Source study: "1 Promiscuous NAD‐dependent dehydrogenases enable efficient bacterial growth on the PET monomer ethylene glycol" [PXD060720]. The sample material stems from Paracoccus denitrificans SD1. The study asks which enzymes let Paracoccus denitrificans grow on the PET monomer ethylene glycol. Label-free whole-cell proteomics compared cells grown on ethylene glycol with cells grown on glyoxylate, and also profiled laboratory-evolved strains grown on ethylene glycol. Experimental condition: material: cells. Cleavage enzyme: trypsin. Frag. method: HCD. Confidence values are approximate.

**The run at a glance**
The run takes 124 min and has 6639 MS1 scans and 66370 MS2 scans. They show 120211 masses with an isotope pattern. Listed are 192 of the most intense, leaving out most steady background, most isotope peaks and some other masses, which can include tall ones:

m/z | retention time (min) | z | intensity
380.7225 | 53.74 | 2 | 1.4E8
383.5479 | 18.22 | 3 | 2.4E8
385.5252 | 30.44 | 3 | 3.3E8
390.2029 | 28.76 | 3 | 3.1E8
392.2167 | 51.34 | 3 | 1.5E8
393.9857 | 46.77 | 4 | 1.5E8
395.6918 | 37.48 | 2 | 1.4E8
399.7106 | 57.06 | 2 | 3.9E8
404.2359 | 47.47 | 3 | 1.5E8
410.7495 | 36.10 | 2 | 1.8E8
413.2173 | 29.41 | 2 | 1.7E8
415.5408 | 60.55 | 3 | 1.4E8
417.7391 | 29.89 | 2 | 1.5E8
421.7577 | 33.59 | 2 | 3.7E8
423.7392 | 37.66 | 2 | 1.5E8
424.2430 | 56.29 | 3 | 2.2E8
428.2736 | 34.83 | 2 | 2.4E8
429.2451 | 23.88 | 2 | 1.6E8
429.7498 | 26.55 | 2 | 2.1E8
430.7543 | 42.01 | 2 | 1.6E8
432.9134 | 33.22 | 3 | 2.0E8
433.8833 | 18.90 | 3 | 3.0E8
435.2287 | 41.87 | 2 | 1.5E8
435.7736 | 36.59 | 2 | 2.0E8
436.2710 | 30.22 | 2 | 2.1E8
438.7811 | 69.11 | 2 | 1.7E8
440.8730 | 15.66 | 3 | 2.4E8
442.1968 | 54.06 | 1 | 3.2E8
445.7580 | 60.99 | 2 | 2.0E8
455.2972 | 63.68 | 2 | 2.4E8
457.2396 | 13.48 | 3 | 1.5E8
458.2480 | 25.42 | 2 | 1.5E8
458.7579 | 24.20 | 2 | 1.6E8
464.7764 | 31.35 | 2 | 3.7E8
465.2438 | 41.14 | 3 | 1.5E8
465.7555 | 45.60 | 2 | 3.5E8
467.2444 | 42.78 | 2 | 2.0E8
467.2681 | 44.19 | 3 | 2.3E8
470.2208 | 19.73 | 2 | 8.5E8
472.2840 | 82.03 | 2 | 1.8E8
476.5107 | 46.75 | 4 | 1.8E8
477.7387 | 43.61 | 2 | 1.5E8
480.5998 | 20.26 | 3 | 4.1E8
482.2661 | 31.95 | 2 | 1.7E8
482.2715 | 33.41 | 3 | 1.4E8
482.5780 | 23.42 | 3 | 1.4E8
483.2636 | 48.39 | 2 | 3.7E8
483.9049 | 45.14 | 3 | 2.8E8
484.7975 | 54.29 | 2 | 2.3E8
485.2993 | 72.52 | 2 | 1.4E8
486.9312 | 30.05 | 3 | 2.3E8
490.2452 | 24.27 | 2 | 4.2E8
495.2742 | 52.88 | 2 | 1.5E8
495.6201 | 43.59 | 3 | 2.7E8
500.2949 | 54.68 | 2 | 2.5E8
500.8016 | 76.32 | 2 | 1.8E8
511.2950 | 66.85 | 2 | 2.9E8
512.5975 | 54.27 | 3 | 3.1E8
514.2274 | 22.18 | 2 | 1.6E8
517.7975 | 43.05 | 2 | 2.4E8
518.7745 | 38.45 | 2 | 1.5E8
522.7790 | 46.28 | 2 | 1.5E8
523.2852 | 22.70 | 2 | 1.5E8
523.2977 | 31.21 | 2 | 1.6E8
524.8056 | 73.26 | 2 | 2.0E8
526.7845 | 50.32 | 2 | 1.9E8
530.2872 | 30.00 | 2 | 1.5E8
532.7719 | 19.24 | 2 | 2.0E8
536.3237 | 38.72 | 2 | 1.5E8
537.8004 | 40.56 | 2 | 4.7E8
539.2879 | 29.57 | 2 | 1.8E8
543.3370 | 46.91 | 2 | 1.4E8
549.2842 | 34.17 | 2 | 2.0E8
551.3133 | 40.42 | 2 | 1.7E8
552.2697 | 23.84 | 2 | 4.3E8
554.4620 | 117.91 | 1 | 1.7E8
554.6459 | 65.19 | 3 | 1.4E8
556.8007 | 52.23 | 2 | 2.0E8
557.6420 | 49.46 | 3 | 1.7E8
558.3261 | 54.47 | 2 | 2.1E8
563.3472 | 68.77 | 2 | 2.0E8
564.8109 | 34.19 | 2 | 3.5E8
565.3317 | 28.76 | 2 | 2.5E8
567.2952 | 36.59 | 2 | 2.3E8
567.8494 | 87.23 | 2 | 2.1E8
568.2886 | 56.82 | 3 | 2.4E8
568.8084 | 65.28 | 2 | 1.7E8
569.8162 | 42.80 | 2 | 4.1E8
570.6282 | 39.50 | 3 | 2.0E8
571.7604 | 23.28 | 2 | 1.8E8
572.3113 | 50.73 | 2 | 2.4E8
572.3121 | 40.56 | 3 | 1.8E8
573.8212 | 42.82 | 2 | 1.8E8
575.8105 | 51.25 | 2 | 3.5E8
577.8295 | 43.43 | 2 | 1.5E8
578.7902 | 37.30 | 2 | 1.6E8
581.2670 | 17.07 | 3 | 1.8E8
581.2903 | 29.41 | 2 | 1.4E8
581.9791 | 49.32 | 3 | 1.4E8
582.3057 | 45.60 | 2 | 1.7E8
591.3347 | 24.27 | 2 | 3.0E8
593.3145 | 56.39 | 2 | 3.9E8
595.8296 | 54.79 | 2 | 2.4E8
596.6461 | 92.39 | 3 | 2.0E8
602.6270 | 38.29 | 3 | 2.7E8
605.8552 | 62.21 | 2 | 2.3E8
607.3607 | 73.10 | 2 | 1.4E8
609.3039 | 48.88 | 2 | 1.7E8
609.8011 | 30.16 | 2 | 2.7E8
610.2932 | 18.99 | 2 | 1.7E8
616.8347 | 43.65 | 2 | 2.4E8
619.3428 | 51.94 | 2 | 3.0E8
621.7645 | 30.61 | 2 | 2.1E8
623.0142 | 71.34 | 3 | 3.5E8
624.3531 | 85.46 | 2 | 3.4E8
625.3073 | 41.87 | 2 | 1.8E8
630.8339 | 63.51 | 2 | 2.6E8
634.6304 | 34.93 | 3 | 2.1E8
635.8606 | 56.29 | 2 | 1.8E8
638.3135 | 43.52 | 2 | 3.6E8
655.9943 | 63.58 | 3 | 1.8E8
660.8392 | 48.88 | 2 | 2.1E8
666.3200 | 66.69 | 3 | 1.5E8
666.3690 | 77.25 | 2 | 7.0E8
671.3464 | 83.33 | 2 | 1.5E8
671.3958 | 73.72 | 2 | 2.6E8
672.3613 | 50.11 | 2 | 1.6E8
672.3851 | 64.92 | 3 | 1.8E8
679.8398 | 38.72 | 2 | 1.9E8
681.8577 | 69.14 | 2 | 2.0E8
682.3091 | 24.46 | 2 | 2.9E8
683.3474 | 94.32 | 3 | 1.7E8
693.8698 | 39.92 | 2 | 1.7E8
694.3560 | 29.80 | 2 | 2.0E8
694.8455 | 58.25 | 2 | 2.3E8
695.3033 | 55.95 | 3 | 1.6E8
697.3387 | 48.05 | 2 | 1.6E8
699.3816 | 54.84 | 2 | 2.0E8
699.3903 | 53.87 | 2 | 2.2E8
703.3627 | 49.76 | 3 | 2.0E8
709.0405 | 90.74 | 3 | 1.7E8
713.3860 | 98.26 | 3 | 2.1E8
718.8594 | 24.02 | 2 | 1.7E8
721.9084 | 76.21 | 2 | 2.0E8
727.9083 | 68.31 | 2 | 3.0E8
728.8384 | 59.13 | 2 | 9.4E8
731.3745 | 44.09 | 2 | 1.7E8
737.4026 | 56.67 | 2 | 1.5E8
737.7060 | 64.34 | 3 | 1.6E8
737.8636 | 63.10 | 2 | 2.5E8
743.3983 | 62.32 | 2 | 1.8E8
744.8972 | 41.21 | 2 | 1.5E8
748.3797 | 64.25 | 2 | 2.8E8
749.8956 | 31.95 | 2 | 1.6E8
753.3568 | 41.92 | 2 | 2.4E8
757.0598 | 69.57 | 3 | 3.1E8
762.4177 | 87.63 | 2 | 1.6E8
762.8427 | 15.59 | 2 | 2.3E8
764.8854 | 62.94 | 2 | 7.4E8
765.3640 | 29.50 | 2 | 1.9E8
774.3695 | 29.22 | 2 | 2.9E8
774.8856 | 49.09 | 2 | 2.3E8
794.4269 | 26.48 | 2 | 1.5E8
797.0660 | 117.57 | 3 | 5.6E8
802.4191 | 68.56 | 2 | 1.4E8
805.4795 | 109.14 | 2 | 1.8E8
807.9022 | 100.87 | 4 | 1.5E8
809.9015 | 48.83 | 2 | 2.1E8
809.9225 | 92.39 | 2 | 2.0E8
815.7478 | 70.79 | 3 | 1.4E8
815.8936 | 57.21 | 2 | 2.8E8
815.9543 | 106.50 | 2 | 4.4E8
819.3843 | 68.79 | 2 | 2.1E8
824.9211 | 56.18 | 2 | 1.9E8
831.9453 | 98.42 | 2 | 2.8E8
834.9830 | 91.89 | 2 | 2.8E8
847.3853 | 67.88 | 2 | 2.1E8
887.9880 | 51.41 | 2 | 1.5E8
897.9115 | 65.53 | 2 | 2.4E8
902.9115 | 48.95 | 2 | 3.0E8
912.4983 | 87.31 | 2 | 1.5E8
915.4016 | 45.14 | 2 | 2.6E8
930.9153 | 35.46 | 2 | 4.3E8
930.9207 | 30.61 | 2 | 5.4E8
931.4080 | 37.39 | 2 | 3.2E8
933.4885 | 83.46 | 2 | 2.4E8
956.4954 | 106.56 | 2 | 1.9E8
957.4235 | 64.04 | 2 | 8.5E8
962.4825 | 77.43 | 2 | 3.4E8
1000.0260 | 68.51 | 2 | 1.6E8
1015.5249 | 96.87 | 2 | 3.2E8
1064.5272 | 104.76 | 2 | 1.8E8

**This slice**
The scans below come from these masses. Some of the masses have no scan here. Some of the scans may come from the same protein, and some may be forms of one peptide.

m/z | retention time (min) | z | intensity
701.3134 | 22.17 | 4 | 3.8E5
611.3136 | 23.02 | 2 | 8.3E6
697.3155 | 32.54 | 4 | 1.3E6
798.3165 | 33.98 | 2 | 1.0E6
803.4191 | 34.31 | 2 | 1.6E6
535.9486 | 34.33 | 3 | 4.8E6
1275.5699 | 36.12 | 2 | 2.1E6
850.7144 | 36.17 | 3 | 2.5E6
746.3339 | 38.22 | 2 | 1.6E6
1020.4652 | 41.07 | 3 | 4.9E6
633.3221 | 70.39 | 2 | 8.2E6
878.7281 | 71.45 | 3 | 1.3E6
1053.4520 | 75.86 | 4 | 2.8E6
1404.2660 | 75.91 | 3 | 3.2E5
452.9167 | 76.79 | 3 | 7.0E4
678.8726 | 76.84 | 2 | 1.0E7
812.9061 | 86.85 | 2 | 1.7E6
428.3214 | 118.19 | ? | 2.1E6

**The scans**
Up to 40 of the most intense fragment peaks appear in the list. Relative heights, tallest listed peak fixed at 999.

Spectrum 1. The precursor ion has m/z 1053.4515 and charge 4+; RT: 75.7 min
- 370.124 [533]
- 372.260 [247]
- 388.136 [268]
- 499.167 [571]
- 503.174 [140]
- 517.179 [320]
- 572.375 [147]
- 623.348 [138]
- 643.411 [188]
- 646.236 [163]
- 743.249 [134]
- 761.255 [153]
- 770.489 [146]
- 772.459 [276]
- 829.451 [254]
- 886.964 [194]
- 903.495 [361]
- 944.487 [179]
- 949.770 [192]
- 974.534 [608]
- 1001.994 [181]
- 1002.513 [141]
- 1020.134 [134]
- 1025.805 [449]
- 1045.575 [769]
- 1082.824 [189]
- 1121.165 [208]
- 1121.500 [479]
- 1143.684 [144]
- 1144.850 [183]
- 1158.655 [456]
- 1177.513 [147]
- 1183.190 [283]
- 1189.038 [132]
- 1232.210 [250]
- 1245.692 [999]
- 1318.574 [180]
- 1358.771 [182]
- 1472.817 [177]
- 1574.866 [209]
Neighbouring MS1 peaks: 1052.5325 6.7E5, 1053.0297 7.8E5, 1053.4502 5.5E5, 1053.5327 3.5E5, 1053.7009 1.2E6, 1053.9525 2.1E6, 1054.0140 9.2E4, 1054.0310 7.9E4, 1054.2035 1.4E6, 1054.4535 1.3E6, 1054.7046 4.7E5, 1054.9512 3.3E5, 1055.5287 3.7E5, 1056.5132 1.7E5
Peak identities: [(372.26, "y3+"), (572.38, "y5+"), (643.41, "y6+"), (772.46, "y7+"), (903.50, "y8+"), (974.53, "y9+"), (1045.58, "y10+"), (1158.66, "y11+"), (1245.69, "y12+"), (623.35, "y12++"), (1358.77, "y13+"), (1472.82, "y14+"), (829.45, "y16++"), (886.96, "y17++"), (944.49, "y18++"), (1001.99, "y19++"), (949.77, "y26+++"), (1025.81, "y28+++"), (1082.82, "y30+++"), (1121.17, "y31+++"), (1144.85, "y32+++"), (1183.19, "y33+++"), (1232.21, "y34+++"), (388.14, "b3+"), (517.18, "b4+"), (370.12, "b3-H2O+"), (499.17, "b4-H2O+"), (646.24, "b5-H2O+"), (761.26, "b6-H2O+"), (1121.50, "y31+++ isotope")]
ID: EEEEFDADGNPMGREEDEEDDDGQNLSLAAMEASLKPK 99%
Protein: RNA polymerase sigma factor RpoD (rpoD, A1B9E4)

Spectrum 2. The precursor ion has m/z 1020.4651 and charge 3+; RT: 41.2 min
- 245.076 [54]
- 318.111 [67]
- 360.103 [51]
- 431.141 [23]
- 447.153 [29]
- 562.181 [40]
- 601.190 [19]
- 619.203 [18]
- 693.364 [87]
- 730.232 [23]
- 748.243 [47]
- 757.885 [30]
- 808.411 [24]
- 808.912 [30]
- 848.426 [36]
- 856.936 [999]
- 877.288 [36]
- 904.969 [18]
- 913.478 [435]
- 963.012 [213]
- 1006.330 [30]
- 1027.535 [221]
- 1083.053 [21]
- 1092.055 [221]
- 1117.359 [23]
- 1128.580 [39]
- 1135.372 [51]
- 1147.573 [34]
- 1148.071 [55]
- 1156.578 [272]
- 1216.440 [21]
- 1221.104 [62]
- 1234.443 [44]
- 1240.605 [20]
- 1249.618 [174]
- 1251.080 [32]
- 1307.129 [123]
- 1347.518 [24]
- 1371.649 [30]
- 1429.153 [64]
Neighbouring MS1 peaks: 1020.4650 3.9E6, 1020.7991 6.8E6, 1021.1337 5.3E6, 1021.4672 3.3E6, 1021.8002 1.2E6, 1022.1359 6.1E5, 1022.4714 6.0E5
Peak identities: [(1128.58, "y13+"), (693.36, "y15++"), (757.89, "y16++"), (808.41, "y17++"), (856.94, "y18++"), (913.48, "y19++"), (963.01, "y20++"), (1027.54, "y21++"), (1092.06, "y22++"), (1156.58, "y23++"), (1221.10, "y24++"), (1249.62, "y25++"), (1307.13, "y26++"), (1371.65, "y27++"), (1429.15, "y28++"), (318.11, "b3+"), (447.15, "b4+"), (562.18, "b5+"), (619.20, "b6+"), (748.24, "b7+"), (877.29, "b8+"), (1006.33, "b9+"), (1135.37, "b10+"), (1234.44, "b11+"), (1347.52, "b12+"), (848.43, "y18-NH3++"), (904.97, "y19-NH3++"), (1083.05, "y22-H2O++"), (1147.57, "y23-H2O++"), (1148.07, "y23-NH3++"), (1240.61, "y25-H2O++"), (601.19, "b6-H2O+"), (730.23, "b7-H2O+"), (1117.36, "b10-H2O+"), (1216.44, "b11-H2O+"), (245.08, "int. DE"), (360.10, "int. DED"), (431.14, "int. EDGE"), (808.91, "y17++ isotope")]
ID: AMDEDGEEEEVLPTETRPAANTAGAAGTAR 99%
Protein: RNA polymerase sigma factor RpoD (rpoD, A1B9E4)

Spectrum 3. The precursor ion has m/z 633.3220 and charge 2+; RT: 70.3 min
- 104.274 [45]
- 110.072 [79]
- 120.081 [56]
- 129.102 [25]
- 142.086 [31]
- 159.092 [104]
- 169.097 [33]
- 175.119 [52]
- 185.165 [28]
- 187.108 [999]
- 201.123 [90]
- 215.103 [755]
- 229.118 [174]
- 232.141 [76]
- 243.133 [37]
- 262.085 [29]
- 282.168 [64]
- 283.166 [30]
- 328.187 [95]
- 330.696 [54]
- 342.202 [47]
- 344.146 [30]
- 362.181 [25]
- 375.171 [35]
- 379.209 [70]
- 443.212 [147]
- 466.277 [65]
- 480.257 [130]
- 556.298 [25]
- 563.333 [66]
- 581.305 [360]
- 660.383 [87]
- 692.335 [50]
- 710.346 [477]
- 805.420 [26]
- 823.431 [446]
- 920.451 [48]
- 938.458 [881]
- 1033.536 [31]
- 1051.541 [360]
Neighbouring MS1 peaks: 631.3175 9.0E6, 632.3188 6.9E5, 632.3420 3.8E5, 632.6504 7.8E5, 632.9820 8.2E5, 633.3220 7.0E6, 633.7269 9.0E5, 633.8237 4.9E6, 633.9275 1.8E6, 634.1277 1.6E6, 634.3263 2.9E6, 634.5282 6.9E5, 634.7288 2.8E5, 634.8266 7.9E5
Peak identities: [(175.12, "y1+"), (232.14, "y2+"), (379.21, "y3+"), (480.26, "y4+"), (581.31, "y5+"), (710.35, "y6+"), (823.43, "y7+"), (938.46, "y8+"), (1051.54, "y9+"), (215.10, "b2+"), (328.19, "b3+"), (443.21, "b4+"), (556.30, "b5+"), (362.18, "y3-NH3+"), (692.34, "y6-H2O+"), (805.42, "y7-H2O+"), (920.45, "y8-H2O+"), (1033.54, "y9-H2O+"), (187.11, "a2+"), (201.12, "int. ID-CO"), (229.12, "int. ID"), (243.13, "int. LE"), (342.20, "int. IDL"), (120.08, "immonium F")]
ID: DVIDLETTFGR 99%
Protein: RNA polymerase sigma factor RpoD (rpoD, A1B9E4)

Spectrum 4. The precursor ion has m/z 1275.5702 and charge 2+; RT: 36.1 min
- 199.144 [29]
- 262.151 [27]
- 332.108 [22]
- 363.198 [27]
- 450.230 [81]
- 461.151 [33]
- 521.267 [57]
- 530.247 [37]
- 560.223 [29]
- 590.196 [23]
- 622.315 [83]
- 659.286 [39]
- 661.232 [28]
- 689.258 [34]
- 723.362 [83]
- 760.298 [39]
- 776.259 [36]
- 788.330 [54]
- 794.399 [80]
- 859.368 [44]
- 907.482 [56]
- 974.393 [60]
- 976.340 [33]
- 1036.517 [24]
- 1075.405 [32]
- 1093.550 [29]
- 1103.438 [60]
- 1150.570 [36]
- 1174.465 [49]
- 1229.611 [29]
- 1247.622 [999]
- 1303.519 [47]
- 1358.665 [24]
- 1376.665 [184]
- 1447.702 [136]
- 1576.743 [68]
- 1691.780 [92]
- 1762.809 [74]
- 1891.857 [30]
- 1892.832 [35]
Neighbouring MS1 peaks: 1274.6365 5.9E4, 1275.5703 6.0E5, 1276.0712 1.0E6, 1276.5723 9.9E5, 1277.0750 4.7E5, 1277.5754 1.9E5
Peak identities: [(262.15, "y2+"), (363.20, "y3+"), (450.23, "y4+"), (521.27, "y5+"), (622.32, "y6+"), (723.36, "y7+"), (794.40, "y8+"), (907.48, "y9+"), (1036.52, "y10+"), (1093.55, "y11+"), (1150.57, "y12+"), (1247.62, "y13+"), (1376.67, "y14+"), (1447.70, "y15+"), (1576.74, "y16+"), (1691.78, "y17+"), (1762.81, "y18+"), (1891.86, "y19+"), (199.14, "b2+"), (530.25, "b5+"), (659.29, "b6+"), (788.33, "b7+"), (859.37, "b8+"), (974.39, "b9+"), (1103.44, "b10+"), (1174.47, "b11+"), (1303.52, "b12+"), (1229.61, "y13-H2O+"), (1358.67, "y14-H2O+"), (332.11, "int. ESD"), (461.15, "int. ESDE")]
ID: VVESDEEADEAEPGGELATTASTSR 99%
Protein: RNA polymerase sigma factor RpoD (rpoD, A1B9E4)

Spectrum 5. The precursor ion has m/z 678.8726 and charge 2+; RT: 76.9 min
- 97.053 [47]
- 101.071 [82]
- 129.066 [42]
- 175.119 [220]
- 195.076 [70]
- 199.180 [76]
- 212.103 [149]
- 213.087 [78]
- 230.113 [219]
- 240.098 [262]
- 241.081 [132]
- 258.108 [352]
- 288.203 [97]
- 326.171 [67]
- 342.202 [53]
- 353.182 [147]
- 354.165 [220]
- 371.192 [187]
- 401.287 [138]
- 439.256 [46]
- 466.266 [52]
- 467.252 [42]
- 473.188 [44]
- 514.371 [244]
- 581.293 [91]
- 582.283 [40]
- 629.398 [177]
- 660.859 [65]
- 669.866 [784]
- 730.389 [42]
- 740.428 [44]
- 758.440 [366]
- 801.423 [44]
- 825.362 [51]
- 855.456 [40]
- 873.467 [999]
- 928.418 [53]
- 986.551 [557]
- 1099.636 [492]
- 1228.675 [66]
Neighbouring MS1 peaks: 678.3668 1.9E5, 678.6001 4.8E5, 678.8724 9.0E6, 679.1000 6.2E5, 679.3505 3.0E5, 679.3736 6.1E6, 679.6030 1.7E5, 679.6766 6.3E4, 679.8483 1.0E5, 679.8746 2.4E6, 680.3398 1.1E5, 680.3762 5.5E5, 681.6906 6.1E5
Peak identities: [(175.12, "y1+"), (288.20, "y2+"), (401.29, "y3+"), (514.37, "y4+"), (629.40, "y5+"), (758.44, "y6+"), (873.47, "y7+"), (986.55, "y8+"), (1099.64, "y9+"), (1228.68, "y10+"), (258.11, "b2+"), (371.19, "b3+"), (740.43, "y6-H2O+"), (855.46, "y7-H2O+"), (240.10, "b2-H2O+"), (241.08, "b2-NH3+"), (353.18, "b3-H2O+"), (354.17, "b3-NH3+"), (466.27, "b4-H2O+"), (467.25, "b4-NH3+"), (581.29, "b5-H2O+"), (825.36, "b7-H2O+"), (101.07, "a1+"), (230.11, "a2+"), (669.87, "parent-H2O++"), (342.20, "int. LLD"), (473.19, "int. LDED")]
ID: QELLDEDILLR 99%
Protein: RNA polymerase sigma factor RpoD (rpoD, A1B9E4)

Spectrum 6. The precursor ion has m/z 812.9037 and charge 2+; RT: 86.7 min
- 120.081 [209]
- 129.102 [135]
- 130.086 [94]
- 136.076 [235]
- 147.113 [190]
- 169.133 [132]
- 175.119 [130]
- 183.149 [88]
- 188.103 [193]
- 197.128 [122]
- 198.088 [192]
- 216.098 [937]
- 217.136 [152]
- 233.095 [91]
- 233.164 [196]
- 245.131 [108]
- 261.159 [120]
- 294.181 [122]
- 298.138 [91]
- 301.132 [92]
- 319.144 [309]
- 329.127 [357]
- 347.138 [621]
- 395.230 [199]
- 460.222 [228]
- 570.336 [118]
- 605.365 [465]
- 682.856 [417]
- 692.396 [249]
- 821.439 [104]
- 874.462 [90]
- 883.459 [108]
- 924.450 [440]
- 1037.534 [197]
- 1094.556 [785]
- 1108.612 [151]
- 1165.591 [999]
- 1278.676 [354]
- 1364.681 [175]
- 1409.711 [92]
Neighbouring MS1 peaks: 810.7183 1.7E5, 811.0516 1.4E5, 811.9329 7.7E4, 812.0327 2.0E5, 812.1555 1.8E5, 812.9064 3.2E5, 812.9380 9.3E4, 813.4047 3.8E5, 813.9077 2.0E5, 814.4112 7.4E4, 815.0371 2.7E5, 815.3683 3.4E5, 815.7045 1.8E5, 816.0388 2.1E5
Peak identities: [(147.11, "y1+"), (294.18, "y2+"), (395.23, "y3+"), (605.37, "y5+"), (692.40, "y6+"), (821.44, "y7+"), (924.45, "y8+"), (1037.53, "y9+"), (1094.56, "y10+"), (1165.59, "y11+"), (1278.68, "y12+"), (1409.71, "y13+"), (216.10, "b2+"), (347.14, "b3+"), (460.22, "b4+"), (129.10, "y1-H2O+"), (130.09, "y1-NH3+"), (198.09, "b2-H2O+"), (329.13, "b3-H2O+"), (188.10, "a2+"), (319.14, "a3+"), (217.14, "int. MI-CO"), (233.10, "int. TM"), (245.13, "int. MI"), (120.08, "immonium F")]
ID: NTMIAGLCESPLTFK 90%
Protein: RNA polymerase sigma factor RpoD (rpoD, A1B9E4)

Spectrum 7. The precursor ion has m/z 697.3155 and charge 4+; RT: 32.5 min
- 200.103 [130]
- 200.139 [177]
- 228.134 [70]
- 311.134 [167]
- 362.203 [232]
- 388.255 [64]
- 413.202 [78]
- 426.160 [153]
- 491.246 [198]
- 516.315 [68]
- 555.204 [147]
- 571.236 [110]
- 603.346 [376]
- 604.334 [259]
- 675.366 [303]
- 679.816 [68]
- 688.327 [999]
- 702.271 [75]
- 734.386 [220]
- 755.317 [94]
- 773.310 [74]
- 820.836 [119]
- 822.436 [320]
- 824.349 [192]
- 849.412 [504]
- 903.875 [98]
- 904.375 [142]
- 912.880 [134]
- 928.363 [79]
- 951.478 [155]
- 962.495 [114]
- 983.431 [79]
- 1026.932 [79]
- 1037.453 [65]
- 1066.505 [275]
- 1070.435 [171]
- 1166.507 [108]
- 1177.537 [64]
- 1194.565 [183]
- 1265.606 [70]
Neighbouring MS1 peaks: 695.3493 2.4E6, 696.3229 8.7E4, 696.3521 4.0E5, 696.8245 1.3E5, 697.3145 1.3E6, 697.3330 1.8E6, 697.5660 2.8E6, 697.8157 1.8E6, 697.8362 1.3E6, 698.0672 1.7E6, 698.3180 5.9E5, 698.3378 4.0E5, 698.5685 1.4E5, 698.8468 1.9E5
Peak identities: [(388.26, "y4+"), (516.32, "y5+"), (603.35, "y6+"), (734.39, "y7+"), (849.41, "y8+"), (962.50, "y9+"), (1070.44, "b10+"), (820.84, "b15++"), (912.88, "b17++"), (1026.93, "b19++"), (679.82, "y13-H2O++"), (903.88, "b17-H2O++"), (413.20, "int. DPSL"), (571.24, "int. PKDDD"), (904.38, "b17-H2O++ isotope")]
ID: AANDDDQKPDPKDDDPSLDMSQAAVK 90%
Protein: RNA polymerase sigma factor RpoD (rpoD, A1B9E4)

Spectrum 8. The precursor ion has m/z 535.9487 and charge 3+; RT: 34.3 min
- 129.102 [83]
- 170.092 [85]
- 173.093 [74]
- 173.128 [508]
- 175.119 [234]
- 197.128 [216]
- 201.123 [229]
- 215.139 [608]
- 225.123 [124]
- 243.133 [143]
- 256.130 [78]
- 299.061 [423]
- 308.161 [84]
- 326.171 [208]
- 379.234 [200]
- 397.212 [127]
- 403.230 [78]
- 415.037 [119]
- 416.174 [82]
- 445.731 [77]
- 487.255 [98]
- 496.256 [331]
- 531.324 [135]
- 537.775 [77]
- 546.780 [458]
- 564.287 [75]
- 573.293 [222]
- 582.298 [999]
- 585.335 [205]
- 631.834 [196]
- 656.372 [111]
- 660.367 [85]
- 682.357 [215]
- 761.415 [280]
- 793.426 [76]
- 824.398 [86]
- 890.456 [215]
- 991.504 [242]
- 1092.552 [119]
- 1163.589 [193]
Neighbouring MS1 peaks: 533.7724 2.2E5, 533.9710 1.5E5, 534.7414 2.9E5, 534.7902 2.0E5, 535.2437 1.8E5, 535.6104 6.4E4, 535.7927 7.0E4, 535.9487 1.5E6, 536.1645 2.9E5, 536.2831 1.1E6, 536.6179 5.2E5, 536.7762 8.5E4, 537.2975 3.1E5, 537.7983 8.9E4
Peak identities: [(175.12, "y1+"), (403.23, "y3+"), (531.32, "y4+"), (660.37, "y5+"), (761.42, "y6+"), (890.46, "y7+"), (445.73, "y7++"), (991.50, "y8+"), (496.26, "y8++"), (1092.55, "y9+"), (546.78, "y9++"), (1163.59, "y10+"), (582.30, "y10++"), (631.83, "y11++"), (682.36, "y12++"), (243.13, "b2+"), (487.26, "y8-H2O++"), (537.78, "y9-H2O++"), (573.29, "y10-H2O++"), (225.12, "b2-H2O+"), (326.17, "b3-H2O+"), (215.14, "a2+"), (173.09, "int. AT"), (173.13, "int. TV-CO"), (201.12, "int. TV")]
ID: ELTVATTETEKLDR 99%
Protein: RNA polymerase sigma factor RpoD (rpoD, A1B9E4)

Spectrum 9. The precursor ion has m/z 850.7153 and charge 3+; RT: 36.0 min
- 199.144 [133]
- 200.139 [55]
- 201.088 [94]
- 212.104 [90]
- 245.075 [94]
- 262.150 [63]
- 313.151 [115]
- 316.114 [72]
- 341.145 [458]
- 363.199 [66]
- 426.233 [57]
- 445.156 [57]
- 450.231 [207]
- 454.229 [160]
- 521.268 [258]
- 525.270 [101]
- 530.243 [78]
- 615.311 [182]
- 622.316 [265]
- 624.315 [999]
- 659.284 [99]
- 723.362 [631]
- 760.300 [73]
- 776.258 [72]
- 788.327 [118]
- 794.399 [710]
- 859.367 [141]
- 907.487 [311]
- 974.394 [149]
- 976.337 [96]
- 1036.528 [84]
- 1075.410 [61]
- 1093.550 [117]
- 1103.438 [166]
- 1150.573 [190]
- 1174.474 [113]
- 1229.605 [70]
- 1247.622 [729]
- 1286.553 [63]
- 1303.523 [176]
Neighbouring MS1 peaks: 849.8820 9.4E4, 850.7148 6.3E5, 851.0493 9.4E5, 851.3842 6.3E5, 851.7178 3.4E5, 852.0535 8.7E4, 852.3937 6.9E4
The same neutral mass as scan 4, in a different charge state and at about the same time. Shared peaks include that scan's y6+, y7+, y8+, y9+, y10+, y11+, y12+ and y13+.
Peak identities: [(262.15, "y2+"), (363.20, "y3+"), (450.23, "y4+"), (521.27, "y5+"), (622.32, "y6+"), (723.36, "y7+"), (794.40, "y8+"), (907.49, "y9+"), (1036.53, "y10+"), (1093.55, "y11+"), (1150.57, "y12+"), (1247.62, "y13+"), (624.32, "y13++"), (199.14, "b2+"), (530.24, "b5+"), (659.28, "b6+"), (788.33, "b7+"), (859.37, "b8+"), (974.39, "b9+"), (1103.44, "b10+"), (1174.47, "b11+"), (1303.52, "b12+"), (1229.61, "y13-H2O+"), (615.31, "y13-H2O++"), (201.09, "int. EA"), (212.10, "int. PGG"), (245.08, "int. DE"), (316.11, "int. EAD"), (341.15, "int. EPGG"), (445.16, "int. DEEA"), (454.23, "int. PGGEL"), (525.27, "int. PGGELA")]
ID: VVESDEEADEAEPGGELATTASTSR 99%
Protein: RNA polymerase sigma factor RpoD (rpoD, A1B9E4)

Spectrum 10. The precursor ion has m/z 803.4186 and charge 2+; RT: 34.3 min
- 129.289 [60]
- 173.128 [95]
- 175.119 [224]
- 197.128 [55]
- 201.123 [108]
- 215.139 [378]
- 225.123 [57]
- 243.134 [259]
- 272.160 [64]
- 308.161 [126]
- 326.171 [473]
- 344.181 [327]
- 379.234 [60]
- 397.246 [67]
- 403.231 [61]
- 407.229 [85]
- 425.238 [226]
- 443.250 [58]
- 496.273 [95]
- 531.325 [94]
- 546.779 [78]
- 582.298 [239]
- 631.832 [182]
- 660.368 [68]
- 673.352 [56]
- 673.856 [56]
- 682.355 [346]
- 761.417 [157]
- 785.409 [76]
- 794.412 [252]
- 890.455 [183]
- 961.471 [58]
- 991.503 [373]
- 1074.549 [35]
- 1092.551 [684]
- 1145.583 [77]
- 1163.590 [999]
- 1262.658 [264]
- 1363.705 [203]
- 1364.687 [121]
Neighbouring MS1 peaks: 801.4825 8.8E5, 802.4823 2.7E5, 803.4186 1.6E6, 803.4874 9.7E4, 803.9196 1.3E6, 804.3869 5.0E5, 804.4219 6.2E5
The same neutral mass as scan 8, at another charge and at about the same time. The peaks in common include that scan's y7+, y8+, y9+, y9++, y10+, y10++, y11++ and y12++.
Peak identities: [(175.12, "y1+"), (403.23, "y3+"), (531.33, "y4+"), (660.37, "y5+"), (761.42, "y6+"), (890.46, "y7+"), (991.50, "y8+"), (1092.55, "y9+"), (546.78, "y9++"), (1163.59, "y10+"), (582.30, "y10++"), (1262.66, "y11+"), (631.83, "y11++"), (1363.71, "y12+"), (682.36, "y12++"), (243.13, "b2+"), (344.18, "b3+"), (443.25, "b4+"), (1074.55, "y9-H2O+"), (1145.58, "y10-H2O+"), (673.35, "y12-H2O++"), (225.12, "b2-H2O+"), (326.17, "b3-H2O+"), (425.24, "b4-H2O+"), (496.27, "b5-H2O+"), (215.14, "a2+"), (794.41, "parent-H2O++"), (173.13, "int. TV-CO"), (201.12, "int. TV"), (272.16, "int. TVA"), (673.86, "y12-H2O++ isotope")]
ID: ELTVATTETEKLDR 99%
Protein: RNA polymerase sigma factor RpoD (rpoD, A1B9E4)

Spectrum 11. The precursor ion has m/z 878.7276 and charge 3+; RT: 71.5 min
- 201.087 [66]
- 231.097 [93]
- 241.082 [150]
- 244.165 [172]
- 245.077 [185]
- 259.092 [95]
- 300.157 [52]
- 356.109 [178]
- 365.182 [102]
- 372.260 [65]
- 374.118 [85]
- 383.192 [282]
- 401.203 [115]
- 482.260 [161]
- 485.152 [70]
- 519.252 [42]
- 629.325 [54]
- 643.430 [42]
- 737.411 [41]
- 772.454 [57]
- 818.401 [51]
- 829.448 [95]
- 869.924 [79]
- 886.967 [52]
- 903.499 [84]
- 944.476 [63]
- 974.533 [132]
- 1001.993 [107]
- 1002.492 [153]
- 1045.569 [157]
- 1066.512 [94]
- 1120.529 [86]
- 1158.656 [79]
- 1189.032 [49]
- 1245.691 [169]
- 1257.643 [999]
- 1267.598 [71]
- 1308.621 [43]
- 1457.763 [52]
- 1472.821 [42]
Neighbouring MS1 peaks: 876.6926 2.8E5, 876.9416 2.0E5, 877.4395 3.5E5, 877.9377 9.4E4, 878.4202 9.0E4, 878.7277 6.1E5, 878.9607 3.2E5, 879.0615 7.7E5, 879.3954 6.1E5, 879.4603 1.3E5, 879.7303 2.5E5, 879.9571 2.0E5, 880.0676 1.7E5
Compared with scan 1, the neutral mass is about 1576.62 Da lighter. Recurring here: scan 1's y10+, y11+, y12+, y14+, y16++, y17++, y18++ and y19++.
Peak identities: [(244.17, "y2+"), (372.26, "y3+"), (772.45, "y7+"), (903.50, "y8+"), (974.53, "y9+"), (1045.57, "y10+"), (1158.66, "y11+"), (1245.69, "y12+"), (1472.82, "y14+"), (829.45, "y16++"), (886.97, "y17++"), (944.48, "y18++"), (1001.99, "y19++"), (1066.51, "y20++"), (259.09, "b2+"), (374.12, "b3+"), (241.08, "b2-H2O+"), (356.11, "b3-H2O+"), (485.15, "b4-H2O+"), (231.10, "a2+"), (245.08, "int. ED"), (1002.49, "y19++ isotope")]
ID: EEDEEDDDGQNLSLAAMEASLKPK 99%
Protein: RNA polymerase sigma factor RpoD (rpoD, A1B9E4)
Looks chimeric with: EAVTVPASAILADASGER [z=2] - b2+ 201.09, b3+ 300.16, b4+ 401.20, y5+ 519.25, y8+ 818.40, y13+ 1257.64, y15+ 1457.76

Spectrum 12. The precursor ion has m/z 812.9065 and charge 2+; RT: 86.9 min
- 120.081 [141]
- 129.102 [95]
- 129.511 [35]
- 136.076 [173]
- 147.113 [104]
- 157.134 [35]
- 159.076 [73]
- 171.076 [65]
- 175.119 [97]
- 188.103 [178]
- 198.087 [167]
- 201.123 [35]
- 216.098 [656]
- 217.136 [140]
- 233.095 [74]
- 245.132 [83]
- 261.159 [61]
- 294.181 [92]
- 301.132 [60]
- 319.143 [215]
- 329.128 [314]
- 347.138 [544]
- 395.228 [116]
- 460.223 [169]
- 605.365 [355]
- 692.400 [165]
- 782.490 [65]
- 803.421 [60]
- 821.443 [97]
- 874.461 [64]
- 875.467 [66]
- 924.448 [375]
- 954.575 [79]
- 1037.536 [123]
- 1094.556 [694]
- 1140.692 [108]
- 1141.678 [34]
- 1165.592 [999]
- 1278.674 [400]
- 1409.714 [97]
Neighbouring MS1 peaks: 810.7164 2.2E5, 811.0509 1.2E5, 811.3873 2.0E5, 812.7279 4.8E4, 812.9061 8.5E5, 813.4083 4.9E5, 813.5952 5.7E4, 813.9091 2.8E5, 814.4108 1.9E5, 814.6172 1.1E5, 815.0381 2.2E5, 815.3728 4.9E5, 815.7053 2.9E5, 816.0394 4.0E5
Same precursor as scan 6 and at about the same time. Recurring here: scan 6's y6+, y7+, y8+, y9+, y10+, y11+, y12+ and y13+.
Peak identities: [(147.11, "y1+"), (294.18, "y2+"), (395.23, "y3+"), (605.37, "y5+"), (692.40, "y6+"), (821.44, "y7+"), (924.45, "y8+"), (1037.54, "y9+"), (1094.56, "y10+"), (1165.59, "y11+"), (1278.67, "y12+"), (1409.71, "y13+"), (216.10, "b2+"), (347.14, "b3+"), (460.22, "b4+"), (129.10, "y1-H2O+"), (198.09, "b2-H2O+"), (329.13, "b3-H2O+"), (188.10, "a2+"), (319.14, "a3+"), (217.14, "int. MI-CO"), (233.10, "int. TM"), (245.13, "int. MI"), (120.08, "immonium F")]
ID: NTMIAGLCESPLTFK 90%
Protein: RNA polymerase sigma factor RpoD (rpoD, A1B9E4)

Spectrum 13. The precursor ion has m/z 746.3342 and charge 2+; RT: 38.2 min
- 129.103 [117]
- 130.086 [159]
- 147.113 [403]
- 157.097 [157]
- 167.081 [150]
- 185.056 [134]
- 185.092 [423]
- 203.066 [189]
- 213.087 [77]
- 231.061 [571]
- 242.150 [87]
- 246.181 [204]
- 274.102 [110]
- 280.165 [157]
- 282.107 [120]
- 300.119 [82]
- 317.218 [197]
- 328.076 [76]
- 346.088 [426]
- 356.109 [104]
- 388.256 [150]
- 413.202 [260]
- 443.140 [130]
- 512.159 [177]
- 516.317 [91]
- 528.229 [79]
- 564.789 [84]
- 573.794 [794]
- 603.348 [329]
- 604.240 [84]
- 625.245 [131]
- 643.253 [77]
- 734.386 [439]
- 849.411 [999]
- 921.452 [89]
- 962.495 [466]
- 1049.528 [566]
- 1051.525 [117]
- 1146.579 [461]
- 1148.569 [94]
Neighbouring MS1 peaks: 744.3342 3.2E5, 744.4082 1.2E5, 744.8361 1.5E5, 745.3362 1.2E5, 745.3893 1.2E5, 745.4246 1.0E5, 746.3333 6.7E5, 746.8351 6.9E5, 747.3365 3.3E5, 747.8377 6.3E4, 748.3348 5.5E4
Relative to scan 7, this peptide measures about 1294.58 Da lighter. Shared peaks include scan 7's y4+, y5+, y6+, y7+, y8+ and y9+.
Peak identities: [(147.11, "y1+"), (246.18, "y2+"), (317.22, "y3+"), (388.26, "y4+"), (516.32, "y5+"), (603.35, "y6+"), (734.39, "y7+"), (849.41, "y8+"), (962.50, "y9+"), (1049.53, "y10+"), (1146.58, "y11+"), (573.79, "y11++"), (231.06, "b2+"), (346.09, "b3+"), (443.14, "b4+"), (643.25, "b6+"), (129.10, "y1-H2O+"), (130.09, "y1-NH3+"), (564.79, "y11-H2O++"), (328.08, "b3-H2O+"), (512.16, "b5-H2O+"), (625.25, "b6-H2O+"), (203.07, "a2+"), (157.10, "int. PS-CO"), (167.08, "int. PS-H2O"), (185.09, "int. PS"), (213.09, "int. DP"), (242.15, "int. AAV"), (282.11, "int. DPS-H2O"), (300.12, "int. DPS"), (413.20, "int. DPSL")]
ID: DDDPSLDMSQAAVK 99%
Protein: RNA polymerase sigma factor RpoD (rpoD, A1B9E4)

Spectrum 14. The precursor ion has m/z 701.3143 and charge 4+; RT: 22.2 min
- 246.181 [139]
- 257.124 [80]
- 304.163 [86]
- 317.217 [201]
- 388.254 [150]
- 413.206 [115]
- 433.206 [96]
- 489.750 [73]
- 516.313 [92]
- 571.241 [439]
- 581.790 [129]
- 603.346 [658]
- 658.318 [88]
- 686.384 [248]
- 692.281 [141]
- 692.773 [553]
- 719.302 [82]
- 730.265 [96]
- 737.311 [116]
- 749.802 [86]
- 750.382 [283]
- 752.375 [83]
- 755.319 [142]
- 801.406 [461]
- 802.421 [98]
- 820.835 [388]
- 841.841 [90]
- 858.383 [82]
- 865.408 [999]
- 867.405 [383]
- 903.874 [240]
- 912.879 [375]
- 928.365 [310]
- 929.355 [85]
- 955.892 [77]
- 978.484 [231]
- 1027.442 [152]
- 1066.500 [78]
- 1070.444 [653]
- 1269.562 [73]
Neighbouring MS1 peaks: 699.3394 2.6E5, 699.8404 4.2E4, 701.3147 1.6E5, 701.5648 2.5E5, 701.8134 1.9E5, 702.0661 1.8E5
Against scan 7, this peptide measures about 16.00 Da heavier. Recurring here: that scan's b10+, b15++, b17++, y4+, y5+ and y6+. Shifted by that mass: that scan's y7+ to 750.38, y8+ to 865.41, y9+ to 978.48.
Peak identities: [(246.18, "y2+"), (317.22, "y3+"), (388.25, "y4+"), (516.31, "y5+"), (603.35, "y6+"), (750.38, "y7+"), (865.41, "y8+"), (433.21, "y8++"), (978.48, "y9+"), (489.75, "y9++"), (581.79, "y11++"), (257.12, "b3+"), (730.27, "b7+"), (1070.44, "b10+"), (820.84, "b15++"), (912.88, "b17++"), (686.38, "y7-CH4SO+"), (801.41, "y8-CH4SO+"), (858.38, "y16-NH3++"), (903.87, "b17-H2O++"), (413.21, "int. DPSL")]
ID: AANDDDQKPDPKDDDPSLDM[+15.9949]SQAAVK 90%
Protein: RNA polymerase sigma factor RpoD (rpoD, A1B9E4)

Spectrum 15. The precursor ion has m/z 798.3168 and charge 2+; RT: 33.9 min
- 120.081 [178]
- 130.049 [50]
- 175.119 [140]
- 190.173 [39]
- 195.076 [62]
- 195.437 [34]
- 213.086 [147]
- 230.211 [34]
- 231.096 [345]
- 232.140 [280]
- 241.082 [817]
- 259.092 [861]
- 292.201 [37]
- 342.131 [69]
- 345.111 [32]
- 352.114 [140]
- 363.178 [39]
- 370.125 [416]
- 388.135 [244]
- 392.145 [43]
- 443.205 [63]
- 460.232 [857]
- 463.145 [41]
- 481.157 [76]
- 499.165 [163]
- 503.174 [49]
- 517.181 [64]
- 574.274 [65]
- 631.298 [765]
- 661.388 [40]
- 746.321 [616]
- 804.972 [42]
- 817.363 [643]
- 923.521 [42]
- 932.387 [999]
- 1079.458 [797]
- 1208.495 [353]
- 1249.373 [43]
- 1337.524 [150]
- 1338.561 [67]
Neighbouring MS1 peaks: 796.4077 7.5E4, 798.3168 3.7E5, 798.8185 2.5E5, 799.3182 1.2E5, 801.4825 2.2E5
Peak identities: [(175.12, "y1+"), (232.14, "y2+"), (363.18, "y3+"), (460.23, "y4+"), (574.27, "y5+"), (631.30, "y6+"), (746.32, "y7+"), (817.36, "y8+"), (932.39, "y9+"), (1079.46, "y10+"), (1208.50, "y11+"), (1337.52, "y12+"), (259.09, "b2+"), (388.14, "b3+"), (517.18, "b4+"), (443.21, "y4-NH3+"), (241.08, "b2-H2O+"), (370.13, "b3-H2O+"), (499.17, "b4-H2O+"), (231.10, "a2+"), (392.15, "int. EFD"), (120.08, "immonium F")]
ID: EEEEFDADGNPMGR 99%
Protein: RNA polymerase sigma factor RpoD (rpoD, A1B9E4)

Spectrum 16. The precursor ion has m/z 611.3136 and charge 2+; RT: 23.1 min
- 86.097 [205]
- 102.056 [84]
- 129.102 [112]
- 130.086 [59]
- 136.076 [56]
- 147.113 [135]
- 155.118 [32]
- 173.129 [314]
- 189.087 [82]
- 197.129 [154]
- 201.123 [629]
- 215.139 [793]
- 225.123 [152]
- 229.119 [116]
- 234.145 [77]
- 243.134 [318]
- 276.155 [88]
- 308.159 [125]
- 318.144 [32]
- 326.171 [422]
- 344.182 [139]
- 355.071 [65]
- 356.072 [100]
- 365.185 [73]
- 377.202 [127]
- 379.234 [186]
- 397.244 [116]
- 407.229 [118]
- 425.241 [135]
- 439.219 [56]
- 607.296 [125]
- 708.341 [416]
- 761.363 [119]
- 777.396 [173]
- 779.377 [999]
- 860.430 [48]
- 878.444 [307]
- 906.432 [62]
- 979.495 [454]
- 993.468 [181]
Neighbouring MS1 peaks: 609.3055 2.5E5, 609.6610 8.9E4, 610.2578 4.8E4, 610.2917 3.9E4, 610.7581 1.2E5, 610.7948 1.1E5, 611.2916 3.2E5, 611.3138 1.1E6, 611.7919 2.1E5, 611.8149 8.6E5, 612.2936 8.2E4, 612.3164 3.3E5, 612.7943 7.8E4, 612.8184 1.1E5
Against scan 10, this peptide measures about 384.21 Da lighter. The peaks in common include scan 10's b2+ and b3+. Moved by the same mass: that scan's y4+ to 147.11 (y1+ here), y5+ to 276.16 (y2+ here), y6+ to 377.20 (y3+ here), y8+ to 607.30 (y5+ here), y9+ to 708.34 (y6+ here).
Peak identities: [(147.11, "y1+"), (276.16, "y2+"), (377.20, "y3+"), (607.30, "y5+"), (708.34, "y6+"), (779.38, "y7+"), (878.44, "y8+"), (979.50, "y9+"), (243.13, "b2+"), (344.18, "b3+"), (129.10, "y1-H2O+"), (130.09, "y1-NH3+"), (761.36, "y7-H2O+"), (860.43, "y8-H2O+"), (225.12, "b2-H2O+"), (326.17, "b3-H2O+"), (425.24, "b4-H2O+"), (102.06, "a1+"), (215.14, "a2+"), (173.13, "int. TV-CO"), (201.12, "int. TV"), (86.10, "immonium L/I")]
ID: ELTVATTETEK 99%
Protein: RNA polymerase sigma factor RpoD (rpoD, A1B9E4)
Looks chimeric with: DLSEGQQVMSK [z=2] - b2+ 229.12, y2+ 234.15, y3+ 365.19, y7+ 777.40, y8+ 906.43, y9+ 993.47

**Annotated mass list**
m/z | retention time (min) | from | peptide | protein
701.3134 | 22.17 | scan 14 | AANDDDQKPDPKDDDPSLDM[+15.9949]SQAAVK | rpoD
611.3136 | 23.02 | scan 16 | ELTVATTETEK | rpoD
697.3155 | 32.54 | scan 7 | AANDDDQKPDPKDDDPSLDMSQAAVK | rpoD
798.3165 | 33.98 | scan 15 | EEEEFDADGNPMGR | rpoD
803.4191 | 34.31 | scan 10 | ELTVATTETEKLDR | rpoD
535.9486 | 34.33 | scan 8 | ELTVATTETEKLDR | rpoD
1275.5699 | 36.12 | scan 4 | VVESDEEADEAEPGGELATTASTSR | rpoD
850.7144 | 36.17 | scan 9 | VVESDEEADEAEPGGELATTASTSR | rpoD
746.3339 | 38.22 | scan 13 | DDDPSLDMSQAAVK | rpoD
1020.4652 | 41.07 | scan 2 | AMDEDGEEEEVLPTETRPAANTAGAAGTAR | rpoD
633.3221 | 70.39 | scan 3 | DVIDLETTFGR | rpoD
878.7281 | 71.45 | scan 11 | EEDEEDDDGQNLSLAAMEASLKPK | rpoD
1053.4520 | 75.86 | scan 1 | EEEEFDADGNPMGREEDEEDDDGQNLSLAAMEASLKPK | rpoD
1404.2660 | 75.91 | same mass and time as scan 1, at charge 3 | EEEEFDADGNPMGREEDEEDDDGQNLSLAAMEASLKPK | rpoD
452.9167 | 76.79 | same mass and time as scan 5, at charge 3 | QELLDEDILLR | rpoD
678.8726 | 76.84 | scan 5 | QELLDEDILLR | rpoD
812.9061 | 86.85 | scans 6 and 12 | NTMIAGLCESPLTFK | rpoD
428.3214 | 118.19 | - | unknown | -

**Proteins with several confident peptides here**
- Scans 1, 2, 3, 4, 5, 6, 7, 8, 9, 10, 11, 12, 13, 14, 15 and 16: 12 peptides of RNA polymerase sigma factor RpoD (rpoD, A1B9E4). These scans cover residues 2-27, 72-110, 145-159 and 166-255 of its 664 residues.